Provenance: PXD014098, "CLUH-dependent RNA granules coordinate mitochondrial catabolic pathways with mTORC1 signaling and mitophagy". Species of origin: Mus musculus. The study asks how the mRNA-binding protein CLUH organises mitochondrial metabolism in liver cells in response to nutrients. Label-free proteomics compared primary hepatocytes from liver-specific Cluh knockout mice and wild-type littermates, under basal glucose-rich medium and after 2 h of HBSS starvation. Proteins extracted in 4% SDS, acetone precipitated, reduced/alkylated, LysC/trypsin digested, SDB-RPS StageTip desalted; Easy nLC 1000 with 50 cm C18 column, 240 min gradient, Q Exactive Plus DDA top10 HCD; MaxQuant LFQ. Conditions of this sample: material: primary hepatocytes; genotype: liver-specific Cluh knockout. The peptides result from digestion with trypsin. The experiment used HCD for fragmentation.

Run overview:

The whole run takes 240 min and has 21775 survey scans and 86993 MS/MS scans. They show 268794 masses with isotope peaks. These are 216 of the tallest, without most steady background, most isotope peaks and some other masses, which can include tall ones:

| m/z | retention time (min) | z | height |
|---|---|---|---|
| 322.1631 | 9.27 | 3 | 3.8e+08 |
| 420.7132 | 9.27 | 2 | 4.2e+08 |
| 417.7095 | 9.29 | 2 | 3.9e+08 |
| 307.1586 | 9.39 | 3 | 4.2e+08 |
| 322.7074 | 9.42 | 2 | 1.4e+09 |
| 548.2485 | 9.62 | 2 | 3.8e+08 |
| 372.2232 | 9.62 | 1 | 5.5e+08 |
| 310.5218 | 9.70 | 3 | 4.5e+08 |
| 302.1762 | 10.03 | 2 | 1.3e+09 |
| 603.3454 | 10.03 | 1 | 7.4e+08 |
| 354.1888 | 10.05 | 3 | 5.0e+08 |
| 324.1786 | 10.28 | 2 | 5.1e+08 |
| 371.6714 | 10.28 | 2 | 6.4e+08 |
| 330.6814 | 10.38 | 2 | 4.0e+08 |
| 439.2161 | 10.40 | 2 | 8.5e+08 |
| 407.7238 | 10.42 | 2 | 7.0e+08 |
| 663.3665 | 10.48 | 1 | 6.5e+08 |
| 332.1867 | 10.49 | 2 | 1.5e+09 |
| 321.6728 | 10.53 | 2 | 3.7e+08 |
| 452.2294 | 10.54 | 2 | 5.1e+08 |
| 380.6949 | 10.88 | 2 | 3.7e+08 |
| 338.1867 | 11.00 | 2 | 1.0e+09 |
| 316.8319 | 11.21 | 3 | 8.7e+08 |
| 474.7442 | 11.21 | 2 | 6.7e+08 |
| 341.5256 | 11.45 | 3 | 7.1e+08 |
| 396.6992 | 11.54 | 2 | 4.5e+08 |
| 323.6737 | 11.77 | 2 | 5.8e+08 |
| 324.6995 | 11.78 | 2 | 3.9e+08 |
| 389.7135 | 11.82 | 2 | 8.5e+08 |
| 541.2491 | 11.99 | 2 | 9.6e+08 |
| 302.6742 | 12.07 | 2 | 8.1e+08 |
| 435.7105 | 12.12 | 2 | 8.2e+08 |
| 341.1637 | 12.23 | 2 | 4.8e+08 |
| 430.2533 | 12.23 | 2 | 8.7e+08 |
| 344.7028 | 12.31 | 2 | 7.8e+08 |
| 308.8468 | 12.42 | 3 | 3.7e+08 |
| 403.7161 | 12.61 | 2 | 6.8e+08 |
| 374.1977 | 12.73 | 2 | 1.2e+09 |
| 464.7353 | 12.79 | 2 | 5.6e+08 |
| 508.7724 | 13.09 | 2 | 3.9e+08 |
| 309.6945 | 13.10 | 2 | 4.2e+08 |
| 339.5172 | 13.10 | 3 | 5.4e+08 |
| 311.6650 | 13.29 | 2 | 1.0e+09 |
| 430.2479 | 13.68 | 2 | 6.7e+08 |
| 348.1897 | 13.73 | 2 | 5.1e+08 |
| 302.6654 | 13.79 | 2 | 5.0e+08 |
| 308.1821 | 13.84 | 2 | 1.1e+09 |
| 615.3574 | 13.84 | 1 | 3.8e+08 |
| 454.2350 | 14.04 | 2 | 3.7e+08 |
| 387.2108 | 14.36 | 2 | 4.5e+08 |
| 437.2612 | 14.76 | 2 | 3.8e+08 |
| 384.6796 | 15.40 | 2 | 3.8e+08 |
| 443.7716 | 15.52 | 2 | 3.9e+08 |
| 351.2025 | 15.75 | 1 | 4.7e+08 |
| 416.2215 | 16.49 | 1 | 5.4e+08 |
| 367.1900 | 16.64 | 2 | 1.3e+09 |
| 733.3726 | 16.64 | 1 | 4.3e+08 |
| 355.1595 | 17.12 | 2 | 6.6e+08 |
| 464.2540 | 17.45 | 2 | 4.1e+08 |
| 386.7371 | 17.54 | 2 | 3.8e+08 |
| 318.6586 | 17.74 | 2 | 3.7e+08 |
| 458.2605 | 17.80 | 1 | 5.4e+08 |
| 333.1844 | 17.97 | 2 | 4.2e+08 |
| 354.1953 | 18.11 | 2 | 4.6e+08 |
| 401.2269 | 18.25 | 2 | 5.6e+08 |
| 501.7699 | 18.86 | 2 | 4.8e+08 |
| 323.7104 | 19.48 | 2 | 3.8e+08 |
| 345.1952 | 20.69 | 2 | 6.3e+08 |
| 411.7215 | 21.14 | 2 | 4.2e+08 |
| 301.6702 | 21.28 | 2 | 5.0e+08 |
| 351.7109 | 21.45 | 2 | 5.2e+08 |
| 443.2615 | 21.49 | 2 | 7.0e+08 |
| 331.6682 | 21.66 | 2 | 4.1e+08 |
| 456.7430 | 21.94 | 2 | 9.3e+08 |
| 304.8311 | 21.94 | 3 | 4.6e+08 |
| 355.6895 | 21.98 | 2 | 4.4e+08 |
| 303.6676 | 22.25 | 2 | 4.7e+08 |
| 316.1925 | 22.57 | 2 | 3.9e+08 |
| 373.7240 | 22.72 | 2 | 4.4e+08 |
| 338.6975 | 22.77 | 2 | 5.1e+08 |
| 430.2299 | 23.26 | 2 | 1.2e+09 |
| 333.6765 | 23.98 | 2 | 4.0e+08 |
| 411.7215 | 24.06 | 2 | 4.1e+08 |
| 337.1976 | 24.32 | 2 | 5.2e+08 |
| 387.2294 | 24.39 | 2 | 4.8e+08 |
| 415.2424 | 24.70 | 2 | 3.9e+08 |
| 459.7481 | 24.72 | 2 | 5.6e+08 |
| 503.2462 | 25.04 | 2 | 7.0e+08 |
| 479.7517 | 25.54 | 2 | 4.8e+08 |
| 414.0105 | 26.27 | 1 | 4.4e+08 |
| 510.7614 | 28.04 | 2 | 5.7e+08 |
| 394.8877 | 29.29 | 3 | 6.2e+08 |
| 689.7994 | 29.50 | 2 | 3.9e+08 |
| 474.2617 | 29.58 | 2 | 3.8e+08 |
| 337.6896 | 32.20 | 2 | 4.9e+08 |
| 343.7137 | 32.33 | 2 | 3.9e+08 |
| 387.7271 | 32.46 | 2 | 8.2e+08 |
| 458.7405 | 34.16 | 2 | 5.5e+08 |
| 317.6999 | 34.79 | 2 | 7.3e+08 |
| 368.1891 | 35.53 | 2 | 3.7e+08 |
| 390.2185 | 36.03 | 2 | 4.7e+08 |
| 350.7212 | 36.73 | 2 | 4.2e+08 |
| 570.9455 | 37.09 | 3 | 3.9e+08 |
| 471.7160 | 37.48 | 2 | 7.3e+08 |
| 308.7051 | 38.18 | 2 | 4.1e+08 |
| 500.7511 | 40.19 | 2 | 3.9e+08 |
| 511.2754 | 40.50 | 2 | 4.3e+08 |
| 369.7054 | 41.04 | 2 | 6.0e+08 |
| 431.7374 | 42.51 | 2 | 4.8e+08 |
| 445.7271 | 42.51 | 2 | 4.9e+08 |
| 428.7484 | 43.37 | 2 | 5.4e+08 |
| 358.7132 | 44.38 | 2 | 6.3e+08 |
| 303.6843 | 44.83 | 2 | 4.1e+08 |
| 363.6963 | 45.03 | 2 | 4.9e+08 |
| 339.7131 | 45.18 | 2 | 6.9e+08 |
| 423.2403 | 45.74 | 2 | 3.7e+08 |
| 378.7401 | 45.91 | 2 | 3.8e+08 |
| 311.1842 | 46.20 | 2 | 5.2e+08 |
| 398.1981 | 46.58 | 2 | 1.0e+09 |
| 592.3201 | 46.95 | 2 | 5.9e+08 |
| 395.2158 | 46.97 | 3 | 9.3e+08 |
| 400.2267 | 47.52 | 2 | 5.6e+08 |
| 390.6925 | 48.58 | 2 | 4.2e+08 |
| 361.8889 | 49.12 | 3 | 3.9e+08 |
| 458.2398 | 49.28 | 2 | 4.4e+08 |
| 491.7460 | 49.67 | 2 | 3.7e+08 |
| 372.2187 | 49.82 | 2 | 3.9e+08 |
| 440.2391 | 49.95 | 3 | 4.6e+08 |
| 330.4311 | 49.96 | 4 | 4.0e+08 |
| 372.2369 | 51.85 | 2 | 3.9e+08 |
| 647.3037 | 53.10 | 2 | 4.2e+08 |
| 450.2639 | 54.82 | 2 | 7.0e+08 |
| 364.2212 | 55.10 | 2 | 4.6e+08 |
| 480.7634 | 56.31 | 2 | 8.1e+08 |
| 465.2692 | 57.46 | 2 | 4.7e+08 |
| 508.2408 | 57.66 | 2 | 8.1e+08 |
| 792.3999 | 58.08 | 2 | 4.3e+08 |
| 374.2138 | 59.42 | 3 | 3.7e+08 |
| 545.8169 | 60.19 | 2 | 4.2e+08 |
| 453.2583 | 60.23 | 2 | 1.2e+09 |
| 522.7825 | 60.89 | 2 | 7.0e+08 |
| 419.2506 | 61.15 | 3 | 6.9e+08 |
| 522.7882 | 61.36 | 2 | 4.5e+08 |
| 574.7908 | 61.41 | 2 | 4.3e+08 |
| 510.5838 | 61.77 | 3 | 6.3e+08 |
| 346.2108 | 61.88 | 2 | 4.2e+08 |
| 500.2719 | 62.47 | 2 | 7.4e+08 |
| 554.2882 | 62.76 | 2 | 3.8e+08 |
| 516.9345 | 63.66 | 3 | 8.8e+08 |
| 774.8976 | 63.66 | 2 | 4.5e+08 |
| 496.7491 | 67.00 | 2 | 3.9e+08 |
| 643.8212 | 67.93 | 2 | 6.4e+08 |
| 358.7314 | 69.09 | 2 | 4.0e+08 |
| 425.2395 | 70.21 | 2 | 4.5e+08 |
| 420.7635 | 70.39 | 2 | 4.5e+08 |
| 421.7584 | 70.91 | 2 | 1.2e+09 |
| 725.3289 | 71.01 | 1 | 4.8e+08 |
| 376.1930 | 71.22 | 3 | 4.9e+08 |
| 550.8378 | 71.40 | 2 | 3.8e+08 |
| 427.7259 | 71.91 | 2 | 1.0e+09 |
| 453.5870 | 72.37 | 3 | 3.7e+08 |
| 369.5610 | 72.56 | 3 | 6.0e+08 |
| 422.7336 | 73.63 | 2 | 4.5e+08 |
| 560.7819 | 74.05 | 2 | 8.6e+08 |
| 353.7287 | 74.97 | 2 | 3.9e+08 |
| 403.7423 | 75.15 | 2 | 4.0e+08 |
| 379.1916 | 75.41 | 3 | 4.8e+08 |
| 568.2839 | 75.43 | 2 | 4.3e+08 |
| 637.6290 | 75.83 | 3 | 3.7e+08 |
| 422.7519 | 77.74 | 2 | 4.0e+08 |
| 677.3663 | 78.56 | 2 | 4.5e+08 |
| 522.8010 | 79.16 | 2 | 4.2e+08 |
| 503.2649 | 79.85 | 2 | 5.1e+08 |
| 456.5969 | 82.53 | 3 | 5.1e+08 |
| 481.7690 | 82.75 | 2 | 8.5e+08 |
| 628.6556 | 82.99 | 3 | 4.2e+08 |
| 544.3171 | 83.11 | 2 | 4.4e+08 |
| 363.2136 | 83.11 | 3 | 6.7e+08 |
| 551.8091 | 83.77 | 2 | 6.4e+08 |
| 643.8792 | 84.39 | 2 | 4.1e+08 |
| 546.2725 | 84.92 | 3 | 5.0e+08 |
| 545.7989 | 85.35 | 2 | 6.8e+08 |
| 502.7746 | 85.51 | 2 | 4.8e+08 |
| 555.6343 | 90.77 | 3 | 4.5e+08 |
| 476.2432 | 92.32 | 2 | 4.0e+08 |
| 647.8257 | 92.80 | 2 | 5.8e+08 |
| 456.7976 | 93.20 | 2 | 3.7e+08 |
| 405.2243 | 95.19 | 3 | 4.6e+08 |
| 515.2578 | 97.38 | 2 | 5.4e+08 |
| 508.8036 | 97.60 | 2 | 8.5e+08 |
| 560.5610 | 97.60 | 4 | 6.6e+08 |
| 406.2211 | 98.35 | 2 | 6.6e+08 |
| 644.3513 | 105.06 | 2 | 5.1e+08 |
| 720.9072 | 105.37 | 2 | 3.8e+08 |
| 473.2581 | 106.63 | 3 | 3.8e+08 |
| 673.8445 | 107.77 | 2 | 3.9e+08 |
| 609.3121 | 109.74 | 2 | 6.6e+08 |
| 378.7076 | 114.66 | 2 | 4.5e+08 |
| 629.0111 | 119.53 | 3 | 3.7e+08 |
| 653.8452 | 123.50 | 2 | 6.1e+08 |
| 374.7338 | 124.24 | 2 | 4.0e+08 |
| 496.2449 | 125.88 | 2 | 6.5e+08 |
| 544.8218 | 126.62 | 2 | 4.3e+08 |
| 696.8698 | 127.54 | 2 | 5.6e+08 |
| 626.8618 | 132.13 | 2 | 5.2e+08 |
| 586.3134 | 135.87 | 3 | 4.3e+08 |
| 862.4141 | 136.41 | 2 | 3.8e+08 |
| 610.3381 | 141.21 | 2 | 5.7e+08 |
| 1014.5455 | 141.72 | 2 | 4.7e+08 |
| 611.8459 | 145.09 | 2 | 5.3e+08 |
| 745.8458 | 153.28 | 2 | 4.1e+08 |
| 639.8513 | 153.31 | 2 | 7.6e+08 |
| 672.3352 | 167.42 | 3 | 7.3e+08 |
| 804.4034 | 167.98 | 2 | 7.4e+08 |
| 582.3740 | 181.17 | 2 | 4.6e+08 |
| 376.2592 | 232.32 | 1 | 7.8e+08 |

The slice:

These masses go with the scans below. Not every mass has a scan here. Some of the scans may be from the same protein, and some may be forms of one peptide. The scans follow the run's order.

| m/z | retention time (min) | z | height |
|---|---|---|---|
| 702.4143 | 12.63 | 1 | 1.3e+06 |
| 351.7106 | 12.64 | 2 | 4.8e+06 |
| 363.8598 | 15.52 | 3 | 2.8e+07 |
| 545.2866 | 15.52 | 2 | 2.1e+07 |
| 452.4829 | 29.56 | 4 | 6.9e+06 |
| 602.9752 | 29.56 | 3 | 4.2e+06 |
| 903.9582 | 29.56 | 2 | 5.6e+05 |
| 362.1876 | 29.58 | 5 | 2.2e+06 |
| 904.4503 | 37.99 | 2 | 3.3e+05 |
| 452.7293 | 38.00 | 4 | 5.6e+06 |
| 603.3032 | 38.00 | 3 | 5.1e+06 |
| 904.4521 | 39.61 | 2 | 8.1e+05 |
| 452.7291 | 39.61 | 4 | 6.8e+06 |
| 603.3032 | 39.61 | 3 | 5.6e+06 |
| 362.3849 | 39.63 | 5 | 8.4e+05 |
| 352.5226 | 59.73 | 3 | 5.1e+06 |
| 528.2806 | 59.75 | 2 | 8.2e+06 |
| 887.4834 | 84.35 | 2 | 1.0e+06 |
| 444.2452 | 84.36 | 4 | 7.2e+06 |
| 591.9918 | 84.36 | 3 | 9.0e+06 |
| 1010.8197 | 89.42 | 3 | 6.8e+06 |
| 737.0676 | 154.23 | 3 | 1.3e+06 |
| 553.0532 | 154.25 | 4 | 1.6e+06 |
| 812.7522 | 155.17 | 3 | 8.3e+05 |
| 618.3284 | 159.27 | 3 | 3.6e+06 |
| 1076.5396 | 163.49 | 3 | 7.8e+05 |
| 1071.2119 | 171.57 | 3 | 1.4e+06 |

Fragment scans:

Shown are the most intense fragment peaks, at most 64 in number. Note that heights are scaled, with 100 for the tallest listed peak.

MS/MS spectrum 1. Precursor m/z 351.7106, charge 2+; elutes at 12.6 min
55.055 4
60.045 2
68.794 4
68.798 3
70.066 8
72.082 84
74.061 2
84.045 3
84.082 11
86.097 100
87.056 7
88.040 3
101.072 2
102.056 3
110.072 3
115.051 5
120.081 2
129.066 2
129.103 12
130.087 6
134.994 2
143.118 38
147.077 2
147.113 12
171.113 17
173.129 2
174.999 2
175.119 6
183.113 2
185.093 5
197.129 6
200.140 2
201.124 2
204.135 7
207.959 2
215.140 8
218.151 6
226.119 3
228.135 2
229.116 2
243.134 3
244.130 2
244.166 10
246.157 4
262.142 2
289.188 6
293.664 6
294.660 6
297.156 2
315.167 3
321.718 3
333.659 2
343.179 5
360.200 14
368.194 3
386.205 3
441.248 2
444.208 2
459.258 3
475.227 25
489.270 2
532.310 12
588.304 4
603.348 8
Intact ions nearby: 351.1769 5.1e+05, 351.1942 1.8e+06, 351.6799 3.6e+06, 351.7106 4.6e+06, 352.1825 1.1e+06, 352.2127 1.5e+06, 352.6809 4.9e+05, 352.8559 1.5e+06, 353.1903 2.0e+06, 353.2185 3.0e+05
First choice: VAGSVAAK
Match confidence: 99%
Other contenders: nothing close
From: Starch-binding domain-containing protein 1 (Stbd1, Q8C7E7)
Annotation: y1 (147.113); y2 (218.151); y3 (289.188); y6 (532.310); y7 (603.348); b2 (171.113); b3 (228.135); b4 (315.167); y1-H2O (129.103); y1-NH3 (130.087); y2-NH3 (201.124); y7-NH3 2+ (293.664); b4-H2O (297.156); a2 (143.118); a3 (200.140); GSV-H2O internal (226.119); GSV internal (244.130); imm. S (60.045); imm. V (72.082); imm. K-NH3 (84.082)

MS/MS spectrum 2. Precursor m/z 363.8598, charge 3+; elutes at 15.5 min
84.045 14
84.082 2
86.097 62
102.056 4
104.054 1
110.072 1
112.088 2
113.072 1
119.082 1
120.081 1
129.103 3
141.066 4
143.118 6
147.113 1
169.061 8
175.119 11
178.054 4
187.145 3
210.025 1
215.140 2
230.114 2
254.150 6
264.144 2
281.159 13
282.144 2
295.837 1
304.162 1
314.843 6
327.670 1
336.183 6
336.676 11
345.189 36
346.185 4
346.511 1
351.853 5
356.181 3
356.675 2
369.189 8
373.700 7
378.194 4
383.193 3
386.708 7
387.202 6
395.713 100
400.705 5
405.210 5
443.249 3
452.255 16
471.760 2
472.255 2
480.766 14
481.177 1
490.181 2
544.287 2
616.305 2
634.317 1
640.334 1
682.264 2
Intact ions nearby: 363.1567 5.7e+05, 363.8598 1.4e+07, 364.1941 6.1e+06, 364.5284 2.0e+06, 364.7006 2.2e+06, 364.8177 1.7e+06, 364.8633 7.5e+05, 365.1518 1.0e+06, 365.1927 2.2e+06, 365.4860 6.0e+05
First choice: EGLTQRTER
Match confidence: 99%
Other contenders: nothing close
From: Large ribosomal subunit protein mL45 (Mrpl45, Q9D0Q7)
Annotation: y1 (175.119); y2 (304.162); y3 (405.210); y4 2+ (281.159); y5 2+ (345.189); y6 2+ (395.713); y6 3+ (264.144); y7 2+ (452.255); y8 2+ (480.766); y3-H2O (387.202); y4-NH3 (544.287); y5-H2O 2+ (336.183); y5-NH3 2+ (336.676); y6-H2O 2+ (386.708); y7-H2O 2+ (443.249); y8-H2O 2+ (471.760); y8-NH3 2+ (472.255); b2-H2O (169.061); b3-H2O (282.144); b4-H2O (383.193); a1 (102.056); LT-CO internal (187.145); LT internal (215.140); TQ internal (230.114); imm. E-H2O (84.045); imm. L/I (86.097); imm. R-NH3 (112.088)

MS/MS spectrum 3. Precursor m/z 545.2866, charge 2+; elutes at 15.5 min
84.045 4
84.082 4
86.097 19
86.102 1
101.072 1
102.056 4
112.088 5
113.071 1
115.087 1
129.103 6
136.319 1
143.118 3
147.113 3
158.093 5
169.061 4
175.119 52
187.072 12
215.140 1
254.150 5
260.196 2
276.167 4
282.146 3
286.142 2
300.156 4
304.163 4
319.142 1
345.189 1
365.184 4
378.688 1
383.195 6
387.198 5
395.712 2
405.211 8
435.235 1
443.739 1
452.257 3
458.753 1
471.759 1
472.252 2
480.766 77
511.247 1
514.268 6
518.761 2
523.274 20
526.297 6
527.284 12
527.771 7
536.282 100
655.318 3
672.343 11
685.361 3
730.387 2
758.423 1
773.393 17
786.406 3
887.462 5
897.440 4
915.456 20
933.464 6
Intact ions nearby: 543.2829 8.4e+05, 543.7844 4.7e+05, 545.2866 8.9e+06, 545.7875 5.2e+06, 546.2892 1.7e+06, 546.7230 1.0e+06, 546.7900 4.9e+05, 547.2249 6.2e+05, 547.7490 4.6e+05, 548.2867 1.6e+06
Same neutral mass as scan 2, at another charge and at about the same time. The peaks in common include scan 2's y1, y2, y3, y5 2+, y6 2+, y7 2+ and y8 2+.
First choice: EGLTQRTER
Match confidence: 99%
Other contenders: nothing close
From: Large ribosomal subunit protein mL45 (Mrpl45, Q9D0Q7)
Annotation: y1 (175.119); y2 (304.163); y3 (405.211); y5 2+ (345.189); y6 2+ (395.712); y7 2+ (452.257); y8 2+ (480.766); b2 (187.072); b3 (300.156); b6 (685.361); b7 (786.406); b8 (915.456); y1-NH3 (158.093); y3-H2O (387.198); y5-NH3 (672.343); y6-NH3 (773.393); y7-NH3 2+ (443.739); y8-H2O 2+ (471.759); y8-NH3 2+ (472.252); b2-H2O (169.061); b3-H2O (282.146); b4-H2O (383.195); b5-H2O (511.247); b8-H2O (897.440); a1 (102.056); a8 (887.462); parent-H2O 2+ (536.282); LT internal (215.140); imm. E-H2O (84.045); imm. L/I (86.097); imm. Q (101.072); imm. R-NH3 (112.088)

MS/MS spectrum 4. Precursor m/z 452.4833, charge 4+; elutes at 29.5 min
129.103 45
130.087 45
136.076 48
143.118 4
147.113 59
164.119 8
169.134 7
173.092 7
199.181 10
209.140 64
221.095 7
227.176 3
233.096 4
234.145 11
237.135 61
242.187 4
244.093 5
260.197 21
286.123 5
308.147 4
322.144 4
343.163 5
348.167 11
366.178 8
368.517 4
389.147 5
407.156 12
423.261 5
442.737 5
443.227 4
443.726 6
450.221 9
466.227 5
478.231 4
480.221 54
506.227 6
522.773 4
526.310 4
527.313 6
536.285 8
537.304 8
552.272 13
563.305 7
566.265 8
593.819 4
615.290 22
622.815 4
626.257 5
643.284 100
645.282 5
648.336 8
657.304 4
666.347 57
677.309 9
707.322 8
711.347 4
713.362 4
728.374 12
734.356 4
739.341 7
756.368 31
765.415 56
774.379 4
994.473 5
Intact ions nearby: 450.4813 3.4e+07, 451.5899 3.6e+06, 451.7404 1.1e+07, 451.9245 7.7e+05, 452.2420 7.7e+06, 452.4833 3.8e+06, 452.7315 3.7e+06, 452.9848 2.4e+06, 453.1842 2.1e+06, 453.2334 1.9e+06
First choice: AEHLRESNGHLISESK
Match confidence: 90%
Other contenders: nothing close
From: Starch-binding domain-containing protein 1 (Stbd1, Q8C7E7)
Annotation: y1 (147.113); y2 (234.145); y4 (450.221); y5 (563.305); b9 (994.473); b10 2+ (566.265); b11 2+ (622.815); y1-H2O (129.103); y1-NH3 (130.087); a2 (173.092)
Probable co-eluting peptide: HVENYLK/2 at m/z 451.74, with b2 (237.135); y2 (260.197); b3 (366.178); y3 (423.261); b4 (480.221); y4 (537.304); b5 (643.284); y5 (666.347); b6 (756.368); y6 (765.415)

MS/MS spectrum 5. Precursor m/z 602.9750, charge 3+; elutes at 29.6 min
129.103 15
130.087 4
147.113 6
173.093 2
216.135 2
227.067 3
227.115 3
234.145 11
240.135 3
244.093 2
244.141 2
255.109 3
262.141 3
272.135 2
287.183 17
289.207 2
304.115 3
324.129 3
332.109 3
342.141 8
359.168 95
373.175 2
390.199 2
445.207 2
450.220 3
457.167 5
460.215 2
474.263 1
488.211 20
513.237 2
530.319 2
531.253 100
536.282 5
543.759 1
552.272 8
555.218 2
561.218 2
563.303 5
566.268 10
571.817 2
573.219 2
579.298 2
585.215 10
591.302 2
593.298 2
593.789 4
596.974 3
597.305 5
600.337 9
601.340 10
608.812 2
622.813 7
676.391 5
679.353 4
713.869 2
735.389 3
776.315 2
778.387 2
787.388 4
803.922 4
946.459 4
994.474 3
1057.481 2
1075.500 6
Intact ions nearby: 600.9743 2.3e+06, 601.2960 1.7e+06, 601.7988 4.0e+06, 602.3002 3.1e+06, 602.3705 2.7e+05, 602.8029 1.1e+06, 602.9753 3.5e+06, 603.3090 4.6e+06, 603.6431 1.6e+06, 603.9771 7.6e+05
Same neutral mass as scan 4, at another charge and at about the same time. Shared peaks include that scan's b9, b10 2+, b11 2+, y1, y2, y4 and y5.
First choice: AEHLRESNGHLISESK
Match confidence: 99%
Other contenders: nothing close
From: Starch-binding domain-containing protein 1 (Stbd1, Q8C7E7)
Annotation: y1 (147.113); y2 (234.145); y4 (450.220); y5 (563.303); y6 (676.391); y10 2+ (536.282); y13 2+ (735.389); y14 2+ (803.922); y15 3+ (579.298); b9 (994.474); b10 2+ (566.268); b11 2+ (622.813); b12 2+ (679.353); b14 2+ (787.388); y1-H2O (129.103); y1-NH3 (130.087); y2-H2O (216.135); b13-H2O 2+ (713.869); b14-H2O 2+ (778.387); a2 (173.093); parent-H2O 3+ (596.974); parent-NH3 3+ (597.305)

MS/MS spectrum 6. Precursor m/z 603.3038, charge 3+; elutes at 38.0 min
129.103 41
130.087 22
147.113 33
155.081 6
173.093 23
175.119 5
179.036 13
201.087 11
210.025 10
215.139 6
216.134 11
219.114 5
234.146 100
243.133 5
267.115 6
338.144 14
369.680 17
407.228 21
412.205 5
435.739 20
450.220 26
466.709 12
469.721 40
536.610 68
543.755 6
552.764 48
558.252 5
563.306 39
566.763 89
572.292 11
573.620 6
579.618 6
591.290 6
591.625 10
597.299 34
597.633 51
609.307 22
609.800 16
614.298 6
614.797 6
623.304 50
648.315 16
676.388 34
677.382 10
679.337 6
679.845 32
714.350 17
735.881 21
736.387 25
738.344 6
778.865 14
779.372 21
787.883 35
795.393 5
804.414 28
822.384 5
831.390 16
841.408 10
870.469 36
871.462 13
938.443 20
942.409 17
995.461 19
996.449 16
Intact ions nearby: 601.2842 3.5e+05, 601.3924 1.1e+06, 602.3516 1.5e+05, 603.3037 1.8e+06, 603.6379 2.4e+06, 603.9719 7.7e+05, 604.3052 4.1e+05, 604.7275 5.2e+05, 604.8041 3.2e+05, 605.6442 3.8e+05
Against scan 4, this peptide measures about 0.99 Da heavier. The peaks in common include scan 4's y1, y2, y4 and y5. Moved by the same mass, divided by the ion's charge: scan 4's b9 to 995.461, b10 2+ to 566.763, b11 2+ to 623.304.
First choice: AEHLRESN(deam)GHLISESK
Match confidence: 98%
Other contenders: nothing close
From: Starch-binding domain-containing protein 1 (Stbd1, Q8C7E7)
Annotation: y1 (147.113); y2 (234.146); y4 (450.220); y5 (563.306); y6 (676.388); y7 2+ (407.228); y8 (870.469); y8 2+ (435.739); y12 2+ (679.337); y13 2+ (735.881); y14 2+ (804.414); y14 3+ (536.610); b2 (201.087); b3 (338.144); b7 2+ (412.205); b8 (938.443); b8 2+ (469.721); b9 (995.461); b10 2+ (566.763); b11 2+ (623.304); b12 2+ (679.845); b14 2+ (787.883); b15 2+ (831.390); y1-H2O (129.103); y1-NH3 (130.087); y2-H2O (216.134); b10-NH3 2+ (558.252); b11-H2O 2+ (614.298); b11-NH3 2+ (614.797); b13-H2O 2+ (714.350); b14-NH3 2+ (779.372); b15-H2O 2+ (822.384); a2 (173.093); parent-H2O 3+ (597.299); parent-NH3 3+ (597.633); y13 2+ M+1 (736.387)

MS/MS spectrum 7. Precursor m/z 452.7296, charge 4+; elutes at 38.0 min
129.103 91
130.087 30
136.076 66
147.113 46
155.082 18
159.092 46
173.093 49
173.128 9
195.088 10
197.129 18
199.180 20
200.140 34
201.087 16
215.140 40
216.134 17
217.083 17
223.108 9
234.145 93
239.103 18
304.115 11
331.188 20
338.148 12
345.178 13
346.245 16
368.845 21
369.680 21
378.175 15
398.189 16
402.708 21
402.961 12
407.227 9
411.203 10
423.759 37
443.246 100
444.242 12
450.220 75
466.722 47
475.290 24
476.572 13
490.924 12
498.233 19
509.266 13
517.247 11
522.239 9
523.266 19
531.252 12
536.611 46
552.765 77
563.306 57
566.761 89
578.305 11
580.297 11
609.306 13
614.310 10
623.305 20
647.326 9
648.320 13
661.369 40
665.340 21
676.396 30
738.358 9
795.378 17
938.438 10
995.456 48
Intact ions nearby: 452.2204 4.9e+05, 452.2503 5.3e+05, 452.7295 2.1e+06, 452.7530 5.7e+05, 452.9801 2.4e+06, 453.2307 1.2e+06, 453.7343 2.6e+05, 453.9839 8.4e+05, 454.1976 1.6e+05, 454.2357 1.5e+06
The same neutral mass as scan 6, in a different charge state and at about the same time. Recurring here: that scan's b11 2+, y1, y2, y4, y5, y6, y7 2+ and y14 3+.
First choice: AEHLRESN(deam)GHLISESK
Match confidence: 95%
Other contenders: nothing close
From: Starch-binding domain-containing protein 1 (Stbd1, Q8C7E7)
Annotation: y1 (147.113); y2 (234.145); y4 (450.220); y5 (563.306); y6 (676.396); y7 2+ (407.227); y13 3+ (490.924); y14 3+ (536.611); y14 4+ (402.708); b2 (201.087); b3 (338.148); b8 (938.438); b9 (995.456); b9 2+ (498.233); b10 2+ (566.761); b10 3+ (378.175); b11 2+ (623.305); y1-H2O (129.103); y1-NH3 (130.087); y2-H2O (216.134); y3-H2O (345.178); a2 (173.093); SES internal (304.115); y14 4+ M+1 (402.961)

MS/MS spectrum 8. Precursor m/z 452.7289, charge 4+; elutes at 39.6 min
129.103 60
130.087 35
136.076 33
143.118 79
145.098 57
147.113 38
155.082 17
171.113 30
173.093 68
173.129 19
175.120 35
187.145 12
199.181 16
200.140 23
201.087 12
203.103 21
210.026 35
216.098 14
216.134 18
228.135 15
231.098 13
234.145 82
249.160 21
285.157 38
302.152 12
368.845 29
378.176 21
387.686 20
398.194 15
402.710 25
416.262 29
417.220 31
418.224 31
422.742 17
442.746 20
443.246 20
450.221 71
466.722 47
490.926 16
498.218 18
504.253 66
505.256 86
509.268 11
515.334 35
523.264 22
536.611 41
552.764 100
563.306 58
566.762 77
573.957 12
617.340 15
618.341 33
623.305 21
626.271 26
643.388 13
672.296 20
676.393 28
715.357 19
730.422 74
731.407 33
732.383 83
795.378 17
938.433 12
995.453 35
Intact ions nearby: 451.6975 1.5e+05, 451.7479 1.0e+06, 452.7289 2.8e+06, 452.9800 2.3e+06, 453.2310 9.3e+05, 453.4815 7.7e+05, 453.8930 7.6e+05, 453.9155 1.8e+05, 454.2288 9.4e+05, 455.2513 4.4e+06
The same precursor as scan 7, but 2 min later. Shared peaks include scan 7's y1, y2, y4, y5, y6, y13 3+, y14 3+ and y14 4+.
First choice: AEHLRESN(deam)GHLISESK
Match confidence: 95%
Other contenders: nothing close
From: Starch-binding domain-containing protein 1 (Stbd1, Q8C7E7)
Annotation: y1 (147.113); y2 (234.145); y4 (450.221); y5 (563.306); y6 (676.393); y13 3+ (490.926); y14 3+ (536.611); y14 4+ (402.710); b2 (201.087); b8 (938.433); b9 (995.453); b10 2+ (566.762); b10 3+ (378.176); b11 2+ (623.305); y1-H2O (129.103); y1-NH3 (130.087); y2-H2O (216.134); a2 (173.093)

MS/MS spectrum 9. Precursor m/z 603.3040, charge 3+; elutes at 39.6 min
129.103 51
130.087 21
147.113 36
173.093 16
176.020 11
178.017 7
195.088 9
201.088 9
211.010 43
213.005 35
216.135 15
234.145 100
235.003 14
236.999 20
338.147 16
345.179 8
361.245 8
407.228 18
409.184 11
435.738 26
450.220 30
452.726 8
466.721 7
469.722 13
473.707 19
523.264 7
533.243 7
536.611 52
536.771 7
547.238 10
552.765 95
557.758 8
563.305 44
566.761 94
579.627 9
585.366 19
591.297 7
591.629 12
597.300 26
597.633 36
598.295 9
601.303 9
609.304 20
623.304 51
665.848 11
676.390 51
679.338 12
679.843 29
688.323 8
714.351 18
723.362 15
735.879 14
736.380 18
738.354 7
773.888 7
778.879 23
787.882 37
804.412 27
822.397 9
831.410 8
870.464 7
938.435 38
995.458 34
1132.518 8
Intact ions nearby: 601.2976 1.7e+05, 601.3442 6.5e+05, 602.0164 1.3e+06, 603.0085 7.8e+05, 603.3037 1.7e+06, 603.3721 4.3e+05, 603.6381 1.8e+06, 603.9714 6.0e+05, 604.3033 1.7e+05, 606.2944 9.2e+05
The same precursor as scan 6, but 2 min later. Shared peaks include that scan's y6, y7 2+, y8, y8 2+, y12 2+, y13 2+, y14 2+ and y14 3+.
First choice: AEHLRESN(deam)GHLISESK
Match confidence: 98%
Other contenders: nothing close
From: Starch-binding domain-containing protein 1 (Stbd1, Q8C7E7)
Annotation: y1 (147.113); y2 (234.145); y4 (450.220); y5 (563.305); y6 (676.390); y7 2+ (407.228); y8 (870.464); y8 2+ (435.738); y10 2+ (536.771); y12 2+ (679.338); y13 2+ (735.879); y14 2+ (804.412); y14 3+ (536.611); y15 3+ (579.627); b2 (201.088); b3 (338.147); b6 (736.380); b8 (938.435); b8 2+ (469.722); b9 (995.458); b10 (1132.518); b10 2+ (566.761); b11 2+ (623.304); b12 2+ (679.843); b13 2+ (723.362); b14 2+ (787.882); y1-H2O (129.103); y1-NH3 (130.087); y2-H2O (216.135); y3-H2O (345.179); b10-H2O 2+ (557.758); b13-H2O 2+ (714.351); b14-H2O 2+ (778.879); b15-H2O 2+ (822.397); a2 (173.093); parent-H2O 3+ (597.300); parent-NH3 3+ (597.633); GH internal (195.088)

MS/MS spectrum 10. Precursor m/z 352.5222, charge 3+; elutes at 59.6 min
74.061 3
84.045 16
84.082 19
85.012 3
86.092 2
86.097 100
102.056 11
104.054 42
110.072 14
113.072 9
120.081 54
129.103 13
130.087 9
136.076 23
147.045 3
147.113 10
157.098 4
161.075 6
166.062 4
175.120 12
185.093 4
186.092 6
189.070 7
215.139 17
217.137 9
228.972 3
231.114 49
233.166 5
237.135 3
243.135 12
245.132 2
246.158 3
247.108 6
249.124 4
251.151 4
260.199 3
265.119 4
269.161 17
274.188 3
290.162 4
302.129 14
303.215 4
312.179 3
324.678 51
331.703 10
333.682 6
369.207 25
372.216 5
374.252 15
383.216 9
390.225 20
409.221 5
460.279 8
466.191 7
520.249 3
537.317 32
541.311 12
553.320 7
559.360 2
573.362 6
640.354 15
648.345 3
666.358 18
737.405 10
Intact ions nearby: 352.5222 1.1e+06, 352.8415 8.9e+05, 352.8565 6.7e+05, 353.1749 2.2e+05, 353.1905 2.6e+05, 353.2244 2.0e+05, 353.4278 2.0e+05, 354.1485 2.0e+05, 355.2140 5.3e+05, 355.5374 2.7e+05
First choice: EFLEYARK
Match confidence: 99%
Other contenders: nothing close
From: Large ribosomal subunit protein mL45 (Mrpl45, Q9D0Q7)
Annotation: y1 (147.113); y1 2+ (74.061); y2 (303.215); y3 (374.252); y4 (537.317); y4 2+ (269.161); y5 (666.358); y5 2+ (333.682); y6 2+ (390.225); y1-H2O (129.103); y1-NH3 (130.087); y5-H2O (648.345); y5-H2O 2+ (324.678); a1 (102.056); a2 (249.124); LE-CO internal (215.139); LE internal (243.135); EYAR internal (520.249); imm. E-H2O (84.045); imm. K-NH3 (84.082); imm. L/I (86.097); imm. F (120.081); imm. Y (136.076)
Probable co-eluting peptide: MGMPSGLAHR/3 at m/z 352.84, with y1 (175.120); b2 (189.070); y2 (312.179); y3 (383.216); y5 (553.320); y6 (640.354); y7 (737.405)

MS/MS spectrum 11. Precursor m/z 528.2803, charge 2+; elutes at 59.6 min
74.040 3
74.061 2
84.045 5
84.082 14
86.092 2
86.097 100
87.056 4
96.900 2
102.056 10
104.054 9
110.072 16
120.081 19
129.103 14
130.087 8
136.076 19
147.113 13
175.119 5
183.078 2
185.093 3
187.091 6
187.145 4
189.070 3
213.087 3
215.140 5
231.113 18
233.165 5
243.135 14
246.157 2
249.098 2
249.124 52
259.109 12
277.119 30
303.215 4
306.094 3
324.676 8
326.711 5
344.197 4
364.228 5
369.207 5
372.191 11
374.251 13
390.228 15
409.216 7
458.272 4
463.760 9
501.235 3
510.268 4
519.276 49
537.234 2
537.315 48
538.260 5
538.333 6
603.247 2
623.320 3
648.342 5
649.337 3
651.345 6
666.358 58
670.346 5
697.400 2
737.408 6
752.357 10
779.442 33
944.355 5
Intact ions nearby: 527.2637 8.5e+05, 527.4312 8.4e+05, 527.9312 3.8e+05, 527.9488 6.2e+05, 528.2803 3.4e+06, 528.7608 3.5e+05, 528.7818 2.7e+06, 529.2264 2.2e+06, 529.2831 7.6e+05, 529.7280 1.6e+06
The same neutral mass as scan 10, at another charge and at about the same time. Shared peaks include scan 10's y1, y2, y3, y4, y5 and y6 2+.
First choice: EFLEYARK
Match confidence: 99%
Other contenders: nothing close
From: Large ribosomal subunit protein mL45 (Mrpl45, Q9D0Q7)
Annotation: y1 (147.113); y2 (303.215); y3 (374.251); y4 (537.315); y5 (666.358); y6 (779.442); y6 2+ (390.228); y7 2+ (463.760); b2 (277.119); y1-H2O (129.103); y1-NH3 (130.087); y5-H2O (648.342); y5-NH3 (649.337); y5-H2O 2+ (324.676); b2-H2O (259.109); b3-H2O (372.191); b4-H2O (501.235); a1 (102.056); a2 (249.124); parent-H2O 2+ (519.276); LE-CO internal (215.140); LE internal (243.135); imm. E-H2O (84.045); imm. K-NH3 (84.082); imm. L/I (86.097); imm. F (120.081); imm. Y (136.076)

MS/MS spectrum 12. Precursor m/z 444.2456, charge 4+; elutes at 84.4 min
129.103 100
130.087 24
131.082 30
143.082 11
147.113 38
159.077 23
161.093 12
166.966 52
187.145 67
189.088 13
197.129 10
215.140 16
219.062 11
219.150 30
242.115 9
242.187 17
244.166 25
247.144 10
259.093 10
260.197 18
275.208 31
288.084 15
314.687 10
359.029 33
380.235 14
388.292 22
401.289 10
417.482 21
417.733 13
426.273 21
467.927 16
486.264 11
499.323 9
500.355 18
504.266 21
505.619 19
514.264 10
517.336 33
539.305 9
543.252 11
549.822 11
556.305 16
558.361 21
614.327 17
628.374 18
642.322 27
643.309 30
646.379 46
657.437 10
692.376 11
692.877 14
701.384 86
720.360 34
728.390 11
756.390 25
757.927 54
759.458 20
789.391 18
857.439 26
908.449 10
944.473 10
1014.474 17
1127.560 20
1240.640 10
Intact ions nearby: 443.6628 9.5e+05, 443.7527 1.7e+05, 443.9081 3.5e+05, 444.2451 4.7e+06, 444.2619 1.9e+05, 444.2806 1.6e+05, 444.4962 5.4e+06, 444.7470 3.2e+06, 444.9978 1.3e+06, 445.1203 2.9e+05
First choice: ASTLLRDEELEEIKK
Match confidence: 99%
Other contenders: nothing close
From: Calcineurin B homologous protein 1 (Chp1, P61022)
Annotation: y1 (147.113); y2 (275.208); y3 (388.292); y4 (517.336); y5 (646.379); y6 (759.458); y6 2+ (380.235); y11 2+ (701.384); y11 3+ (467.927); y12 2+ (757.927); y12 3+ (505.619); y13 3+ (539.305); b2 (159.077); y1-H2O (129.103); y1-NH3 (130.087); y4-H2O (499.323); y5-H2O (628.374); y5-H2O 2+ (314.687); y11-H2O 2+ (692.376); y11-NH3 2+ (692.877); b3-H2O (242.115); a2 (131.082); LRDE internal (514.264)

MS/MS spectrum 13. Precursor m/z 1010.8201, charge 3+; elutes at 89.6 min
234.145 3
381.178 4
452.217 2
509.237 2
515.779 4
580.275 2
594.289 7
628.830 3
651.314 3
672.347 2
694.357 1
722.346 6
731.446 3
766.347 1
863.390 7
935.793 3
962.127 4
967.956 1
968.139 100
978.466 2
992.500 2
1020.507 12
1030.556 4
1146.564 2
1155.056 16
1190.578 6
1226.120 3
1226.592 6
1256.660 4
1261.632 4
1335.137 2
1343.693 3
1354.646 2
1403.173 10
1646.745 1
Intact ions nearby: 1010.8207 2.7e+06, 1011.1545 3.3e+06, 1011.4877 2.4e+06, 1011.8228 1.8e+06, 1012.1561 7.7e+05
First choice: GAPPGEAAAPGDGPGGGGSGGLSPEPSDRELVSK
Match confidence: 90%
Other contenders: nothing close
From: Starch-binding domain-containing protein 1 (Stbd1, Q8C7E7)
Annotation: y2 (234.145); y6 (731.446); y9 (1030.556); y9 2+ (515.779); y11 (1256.660); y11 2+ (628.830); y12 (1343.693); y12 2+ (672.347); y22 2+ (1020.507); y25 2+ (1155.056); y26 2+ (1190.578); y30 2+ (1354.646); y31 2+ (1403.173); y32 3+ (968.139); b6 (509.237); b7 (580.275); b8 (651.314); b9 (722.346); a9 (694.357); PPGE internal (381.178); PPGEA internal (452.217)

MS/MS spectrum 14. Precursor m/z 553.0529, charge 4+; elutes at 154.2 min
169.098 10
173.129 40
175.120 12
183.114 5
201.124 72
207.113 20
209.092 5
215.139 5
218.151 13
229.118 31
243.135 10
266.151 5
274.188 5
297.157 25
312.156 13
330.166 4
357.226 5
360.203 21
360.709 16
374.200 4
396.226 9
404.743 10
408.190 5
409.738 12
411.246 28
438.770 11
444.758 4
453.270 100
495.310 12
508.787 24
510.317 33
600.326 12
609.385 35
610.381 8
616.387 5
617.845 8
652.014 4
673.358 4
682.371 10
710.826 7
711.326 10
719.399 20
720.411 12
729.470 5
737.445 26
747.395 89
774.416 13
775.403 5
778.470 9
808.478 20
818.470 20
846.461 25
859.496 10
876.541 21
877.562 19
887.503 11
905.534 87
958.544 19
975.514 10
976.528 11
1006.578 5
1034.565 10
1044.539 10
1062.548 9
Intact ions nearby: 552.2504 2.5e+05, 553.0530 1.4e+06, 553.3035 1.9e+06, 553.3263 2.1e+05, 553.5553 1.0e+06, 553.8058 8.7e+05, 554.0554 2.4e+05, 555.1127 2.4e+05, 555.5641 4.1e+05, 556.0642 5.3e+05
First choice: TVRWGFVESLEPAQVVHVR
Match confidence: 99%
Other contenders: nothing close
From: Large ribosomal subunit protein mL45 (Mrpl45, Q9D0Q7)
Annotation: y1 (175.120); y2 (274.188); y3 (411.246); y4 (510.317); y5 (609.385); y6 (737.445); y7 (808.478); y7 2+ (404.743); y8 (905.534); y8 2+ (453.270); y11 2+ (617.845); y12 2+ (682.371); b2 (201.124); b3 (357.226); b5 (600.326); b6 (747.395); b6 2+ (374.200); b7 (846.461); b8 (975.514); b9 (1062.548); y6-NH3 (720.411); y6-NH3 2+ (360.709); y7-NH3 2+ (396.226); y8-NH3 2+ (444.758); y9-H2O 2+ (508.787); b2-H2O (183.114); b9-H2O (1044.539); a2 (173.129); a6 (719.399); a7 (818.470); PA internal (169.098); LE-CO internal (215.139); VE internal (229.118); LE internal (243.135); PAQ internal (297.157); ESL-H2O internal (312.156); ESL internal (330.166)

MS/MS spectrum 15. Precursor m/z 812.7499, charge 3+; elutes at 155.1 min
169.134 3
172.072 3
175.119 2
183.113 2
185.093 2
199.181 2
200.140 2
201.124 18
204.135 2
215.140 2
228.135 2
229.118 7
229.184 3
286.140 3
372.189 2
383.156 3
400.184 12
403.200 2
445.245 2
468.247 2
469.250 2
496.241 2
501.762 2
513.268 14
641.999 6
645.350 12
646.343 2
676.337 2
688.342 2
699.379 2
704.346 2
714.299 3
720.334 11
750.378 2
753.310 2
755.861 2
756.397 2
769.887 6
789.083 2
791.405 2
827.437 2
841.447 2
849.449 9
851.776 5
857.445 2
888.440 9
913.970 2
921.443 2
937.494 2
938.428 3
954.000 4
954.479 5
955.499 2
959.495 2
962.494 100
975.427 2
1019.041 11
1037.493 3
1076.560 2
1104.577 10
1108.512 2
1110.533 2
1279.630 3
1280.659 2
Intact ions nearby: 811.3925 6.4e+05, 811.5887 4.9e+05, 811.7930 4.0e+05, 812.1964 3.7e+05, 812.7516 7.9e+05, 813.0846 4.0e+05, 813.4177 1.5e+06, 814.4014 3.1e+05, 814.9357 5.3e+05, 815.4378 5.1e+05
First choice: DLGNLPEAQRLQNVGADWVNAR
Match confidence: 90%
Other contenders: nothing close
From: Starch-binding domain-containing protein 1 (Stbd1, Q8C7E7)
Annotation: y1 (175.119); y5 (645.350); y8 (888.440); y15 2+ (849.449); y16 2+ (913.970); y17 2+ (962.494); y18 2+ (1019.041); y20 2+ (1104.577); b2 (229.118); b3 (286.140); b4 (400.184); b5 (513.268); b4-NH3 (383.156); b5-NH3 (496.241); b9-NH3 (921.443); b10-H2O (1076.560); a2 (201.124); a4 (372.189); GN internal (172.072); NL-CO internal (200.140); NL internal (228.135)

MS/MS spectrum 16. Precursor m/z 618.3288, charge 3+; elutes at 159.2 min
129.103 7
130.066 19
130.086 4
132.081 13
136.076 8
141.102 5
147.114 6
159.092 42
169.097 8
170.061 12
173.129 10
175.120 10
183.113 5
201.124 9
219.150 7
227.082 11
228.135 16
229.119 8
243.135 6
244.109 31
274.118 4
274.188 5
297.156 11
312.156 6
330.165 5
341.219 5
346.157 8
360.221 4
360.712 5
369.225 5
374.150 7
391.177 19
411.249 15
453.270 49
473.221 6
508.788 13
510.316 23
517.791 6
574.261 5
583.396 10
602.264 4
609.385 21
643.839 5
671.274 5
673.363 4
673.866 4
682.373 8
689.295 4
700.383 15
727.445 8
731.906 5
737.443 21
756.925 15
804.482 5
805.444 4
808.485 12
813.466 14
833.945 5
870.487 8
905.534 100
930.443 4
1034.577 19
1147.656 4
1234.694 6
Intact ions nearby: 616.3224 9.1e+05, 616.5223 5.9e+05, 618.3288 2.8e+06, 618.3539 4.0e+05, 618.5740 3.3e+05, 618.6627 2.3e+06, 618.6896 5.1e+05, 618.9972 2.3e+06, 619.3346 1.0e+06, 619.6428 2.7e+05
Compared with scan 14, the neutral mass is about 356.22 Da lighter. Shared peaks include scan 14's y3, y4, y5, y6, y7, y8, y8 2+ and y12 2+. Moved by the same mass: scan 14's b5 to 244.109 (b2 here), b6 to 391.177 (b3 here).
First choice: WGFVESLEPAQVVHVR
Match confidence: 99%
Other contenders: nothing close
From: Large ribosomal subunit protein mL45 (Mrpl45, Q9D0Q7)
Annotation: y1 (175.120); y2 (274.188); y3 (411.249); y4 (510.316); y5 (609.385); y6 (737.443); y6 2+ (369.225); y7 (808.485); y8 (905.534); y8 2+ (453.270); y9 (1034.577); y9 2+ (517.791); y10 (1147.656); y11 (1234.694); y12 2+ (682.373); y13 2+ (731.906); y14 2+ (805.444); y15 2+ (833.945); b2 (244.109); b3 (391.177); y6-NH3 2+ (360.712); y9-H2O 2+ (508.788); y12-H2O 2+ (673.363); b8-H2O (930.443); PA-CO internal (141.102); PA internal (169.097); SL-CO internal (173.129); SL-H2O internal (183.113); SL internal (201.124); QV internal (228.135); VE internal (229.119); LE internal (243.135); PAQ internal (297.156); ESL-H2O internal (312.156); ESL internal (330.165); imm. W (159.092); y12-H2O 2+ M+1 (673.866)

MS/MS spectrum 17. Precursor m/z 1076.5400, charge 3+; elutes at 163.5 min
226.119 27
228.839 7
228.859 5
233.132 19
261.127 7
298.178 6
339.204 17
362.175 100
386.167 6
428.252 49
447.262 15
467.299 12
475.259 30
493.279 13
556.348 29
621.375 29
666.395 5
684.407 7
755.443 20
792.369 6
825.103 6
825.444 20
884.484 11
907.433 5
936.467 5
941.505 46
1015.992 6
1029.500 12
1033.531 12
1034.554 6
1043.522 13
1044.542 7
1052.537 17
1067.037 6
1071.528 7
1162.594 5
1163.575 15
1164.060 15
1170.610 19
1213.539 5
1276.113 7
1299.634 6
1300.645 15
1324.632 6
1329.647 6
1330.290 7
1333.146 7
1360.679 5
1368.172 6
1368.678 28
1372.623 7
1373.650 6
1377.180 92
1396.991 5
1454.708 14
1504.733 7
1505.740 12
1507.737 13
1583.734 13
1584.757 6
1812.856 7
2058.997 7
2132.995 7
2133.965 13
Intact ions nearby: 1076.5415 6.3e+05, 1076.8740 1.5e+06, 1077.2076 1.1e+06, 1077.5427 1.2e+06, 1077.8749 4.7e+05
First choice: TLM(ox)IPGPQLKPWEEYEETQGEAQKPQLA
Match confidence: 90%
Other contenders: nothing close
From: Large ribosomal subunit protein mL45 (Mrpl45, Q9D0Q7)
Annotation: y4 (428.252); y5 (556.348); y6 (684.407); y7 (755.443); y8 (884.484); y9 (941.505); y11 (1170.610); y18 (2132.995); y24 2+ (1377.180); b3 (362.175); b4 (475.259); b17 2+ (1029.500); y10-NH3 (1052.537); y24-H2O 2+ (1368.172); y24-NH3 2+ (1368.678); b3-CH4SO (298.178); b20-H2O 2+ (1163.575); b20-NH3 2+ (1164.060); b26-NH3 2+ (1504.733); a4 (447.262); PQ internal (226.119); LM(ox)-CO internal (233.132); LM(ox) internal (261.127); PQL internal (339.204); QGEA internal (386.167); PQLK internal (467.299); PGPQL internal (493.279); PGPQLK internal (621.375)

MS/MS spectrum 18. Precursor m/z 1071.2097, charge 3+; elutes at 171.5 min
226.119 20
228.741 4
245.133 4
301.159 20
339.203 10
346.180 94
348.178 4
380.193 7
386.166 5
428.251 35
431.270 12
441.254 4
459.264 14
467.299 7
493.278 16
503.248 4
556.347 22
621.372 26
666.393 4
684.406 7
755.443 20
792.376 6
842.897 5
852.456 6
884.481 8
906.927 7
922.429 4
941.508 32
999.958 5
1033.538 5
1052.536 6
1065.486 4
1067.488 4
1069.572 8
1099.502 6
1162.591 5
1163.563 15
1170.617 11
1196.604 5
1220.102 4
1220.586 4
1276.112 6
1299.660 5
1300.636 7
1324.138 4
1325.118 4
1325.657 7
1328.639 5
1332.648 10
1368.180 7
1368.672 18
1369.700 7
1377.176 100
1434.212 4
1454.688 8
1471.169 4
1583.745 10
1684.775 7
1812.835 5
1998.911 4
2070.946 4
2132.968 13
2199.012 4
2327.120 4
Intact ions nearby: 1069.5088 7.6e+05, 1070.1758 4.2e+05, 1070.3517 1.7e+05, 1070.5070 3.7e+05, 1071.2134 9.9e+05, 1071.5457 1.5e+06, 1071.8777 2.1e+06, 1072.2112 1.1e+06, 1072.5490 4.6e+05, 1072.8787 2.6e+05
Against scan 17, this peptide measures about 15.99 Da lighter. Shared peaks include that scan's y5, y6, y7, y8, y9, y11, y18 and y24 2+. Shifted by that mass: that scan's b3 to 346.180, b4 to 459.264.
First choice: TLMIPGPQLKPWEEYEETQGEAQKPQLA
Match confidence: 90%
Other contenders: nothing close
From: Large ribosomal subunit protein mL45 (Mrpl45, Q9D0Q7)
Annotation: y4 (428.251); y5 (556.347); y6 (684.406); y7 (755.443); y8 (884.481); y9 (941.508); y10 (1069.572); y11 (1170.617); y12 (1299.660); y18 (2132.968); y24 2+ (1377.176); b3 (346.180); b4 (459.264); b23 2+ (1328.639); y10-NH3 (1052.536); y24-H2O 2+ (1368.180); y24-NH3 2+ (1368.672); b4-H2O (441.254); b21-NH3 2+ (1220.586); a4 (431.270); PQ internal (226.119); LM internal (245.133); PQL internal (339.203); PGPQ internal (380.193); QGEA internal (386.166); PQLK internal (467.299); PGPQL internal (493.278); PGPQLK internal (621.372)

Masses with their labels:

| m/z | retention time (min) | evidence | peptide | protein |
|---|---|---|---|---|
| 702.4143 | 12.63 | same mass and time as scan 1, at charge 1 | VAGSVAAK | Stbd1 |
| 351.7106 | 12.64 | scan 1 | VAGSVAAK | Stbd1 |
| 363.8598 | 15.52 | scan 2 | EGLTQRTER | Mrpl45 |
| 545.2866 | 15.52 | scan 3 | EGLTQRTER | Mrpl45 |
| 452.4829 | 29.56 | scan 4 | AEHLRESNGHLISESK | Stbd1 |
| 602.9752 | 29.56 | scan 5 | AEHLRESNGHLISESK | Stbd1 |
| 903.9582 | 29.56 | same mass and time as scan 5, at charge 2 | AEHLRESNGHLISESK | Stbd1 |
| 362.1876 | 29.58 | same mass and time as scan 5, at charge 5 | AEHLRESNGHLISESK | Stbd1 |
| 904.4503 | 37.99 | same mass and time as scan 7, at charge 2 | AEHLRESN(deam)GHLISESK | Stbd1 |
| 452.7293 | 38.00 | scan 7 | AEHLRESN(deam)GHLISESK | Stbd1 |
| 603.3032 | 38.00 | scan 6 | AEHLRESN(deam)GHLISESK | Stbd1 |
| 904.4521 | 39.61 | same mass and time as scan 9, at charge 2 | AEHLRESN(deam)GHLISESK | Stbd1 |
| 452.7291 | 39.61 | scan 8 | AEHLRESN(deam)GHLISESK | Stbd1 |
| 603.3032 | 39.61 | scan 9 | AEHLRESN(deam)GHLISESK | Stbd1 |
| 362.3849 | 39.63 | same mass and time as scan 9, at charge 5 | AEHLRESN(deam)GHLISESK | Stbd1 |
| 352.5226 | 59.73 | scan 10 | EFLEYARK | Mrpl45 |
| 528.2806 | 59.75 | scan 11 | EFLEYARK | Mrpl45 |
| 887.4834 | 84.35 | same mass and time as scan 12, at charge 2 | ASTLLRDEELEEIKK | Chp1 |
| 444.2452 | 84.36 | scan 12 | ASTLLRDEELEEIKK | Chp1 |
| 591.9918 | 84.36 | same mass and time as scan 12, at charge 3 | ASTLLRDEELEEIKK | Chp1 |
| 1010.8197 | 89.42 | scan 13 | GAPPGEAAAPGDGPGGGGSGGLSPEPSDRELVSK | Stbd1 |
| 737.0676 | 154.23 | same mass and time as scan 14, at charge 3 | TVRWGFVESLEPAQVVHVR | Mrpl45 |
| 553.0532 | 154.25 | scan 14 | TVRWGFVESLEPAQVVHVR | Mrpl45 |
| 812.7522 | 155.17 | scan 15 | DLGNLPEAQRLQNVGADWVNAR | Stbd1 |
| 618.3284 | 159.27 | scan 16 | WGFVESLEPAQVVHVR | Mrpl45 |
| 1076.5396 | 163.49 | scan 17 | TLM(ox)IPGPQLKPWEEYEETQGEAQKPQLA | Mrpl45 |
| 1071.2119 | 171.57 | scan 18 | TLMIPGPQLKPWEEYEETQGEAQKPQLA | Mrpl45 |

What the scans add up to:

- Scans 1, 4, 5, 6, 7, 8, 9, 13 and 15: 4 peptides of Starch-binding domain-containing protein 1 (Stbd1, Q8C7E7). These scans cover residues 42-113 and 157-164 of its 338 residues.
- Scans 2, 3, 10, 11, 14, 16, 17 and 18: 5 peptides of Large ribosomal subunit protein mL45 (Mrpl45, Q9D0Q7). These scans cover residues 55-62, 103-111, 180-198 and 279-306 of its 306 residues.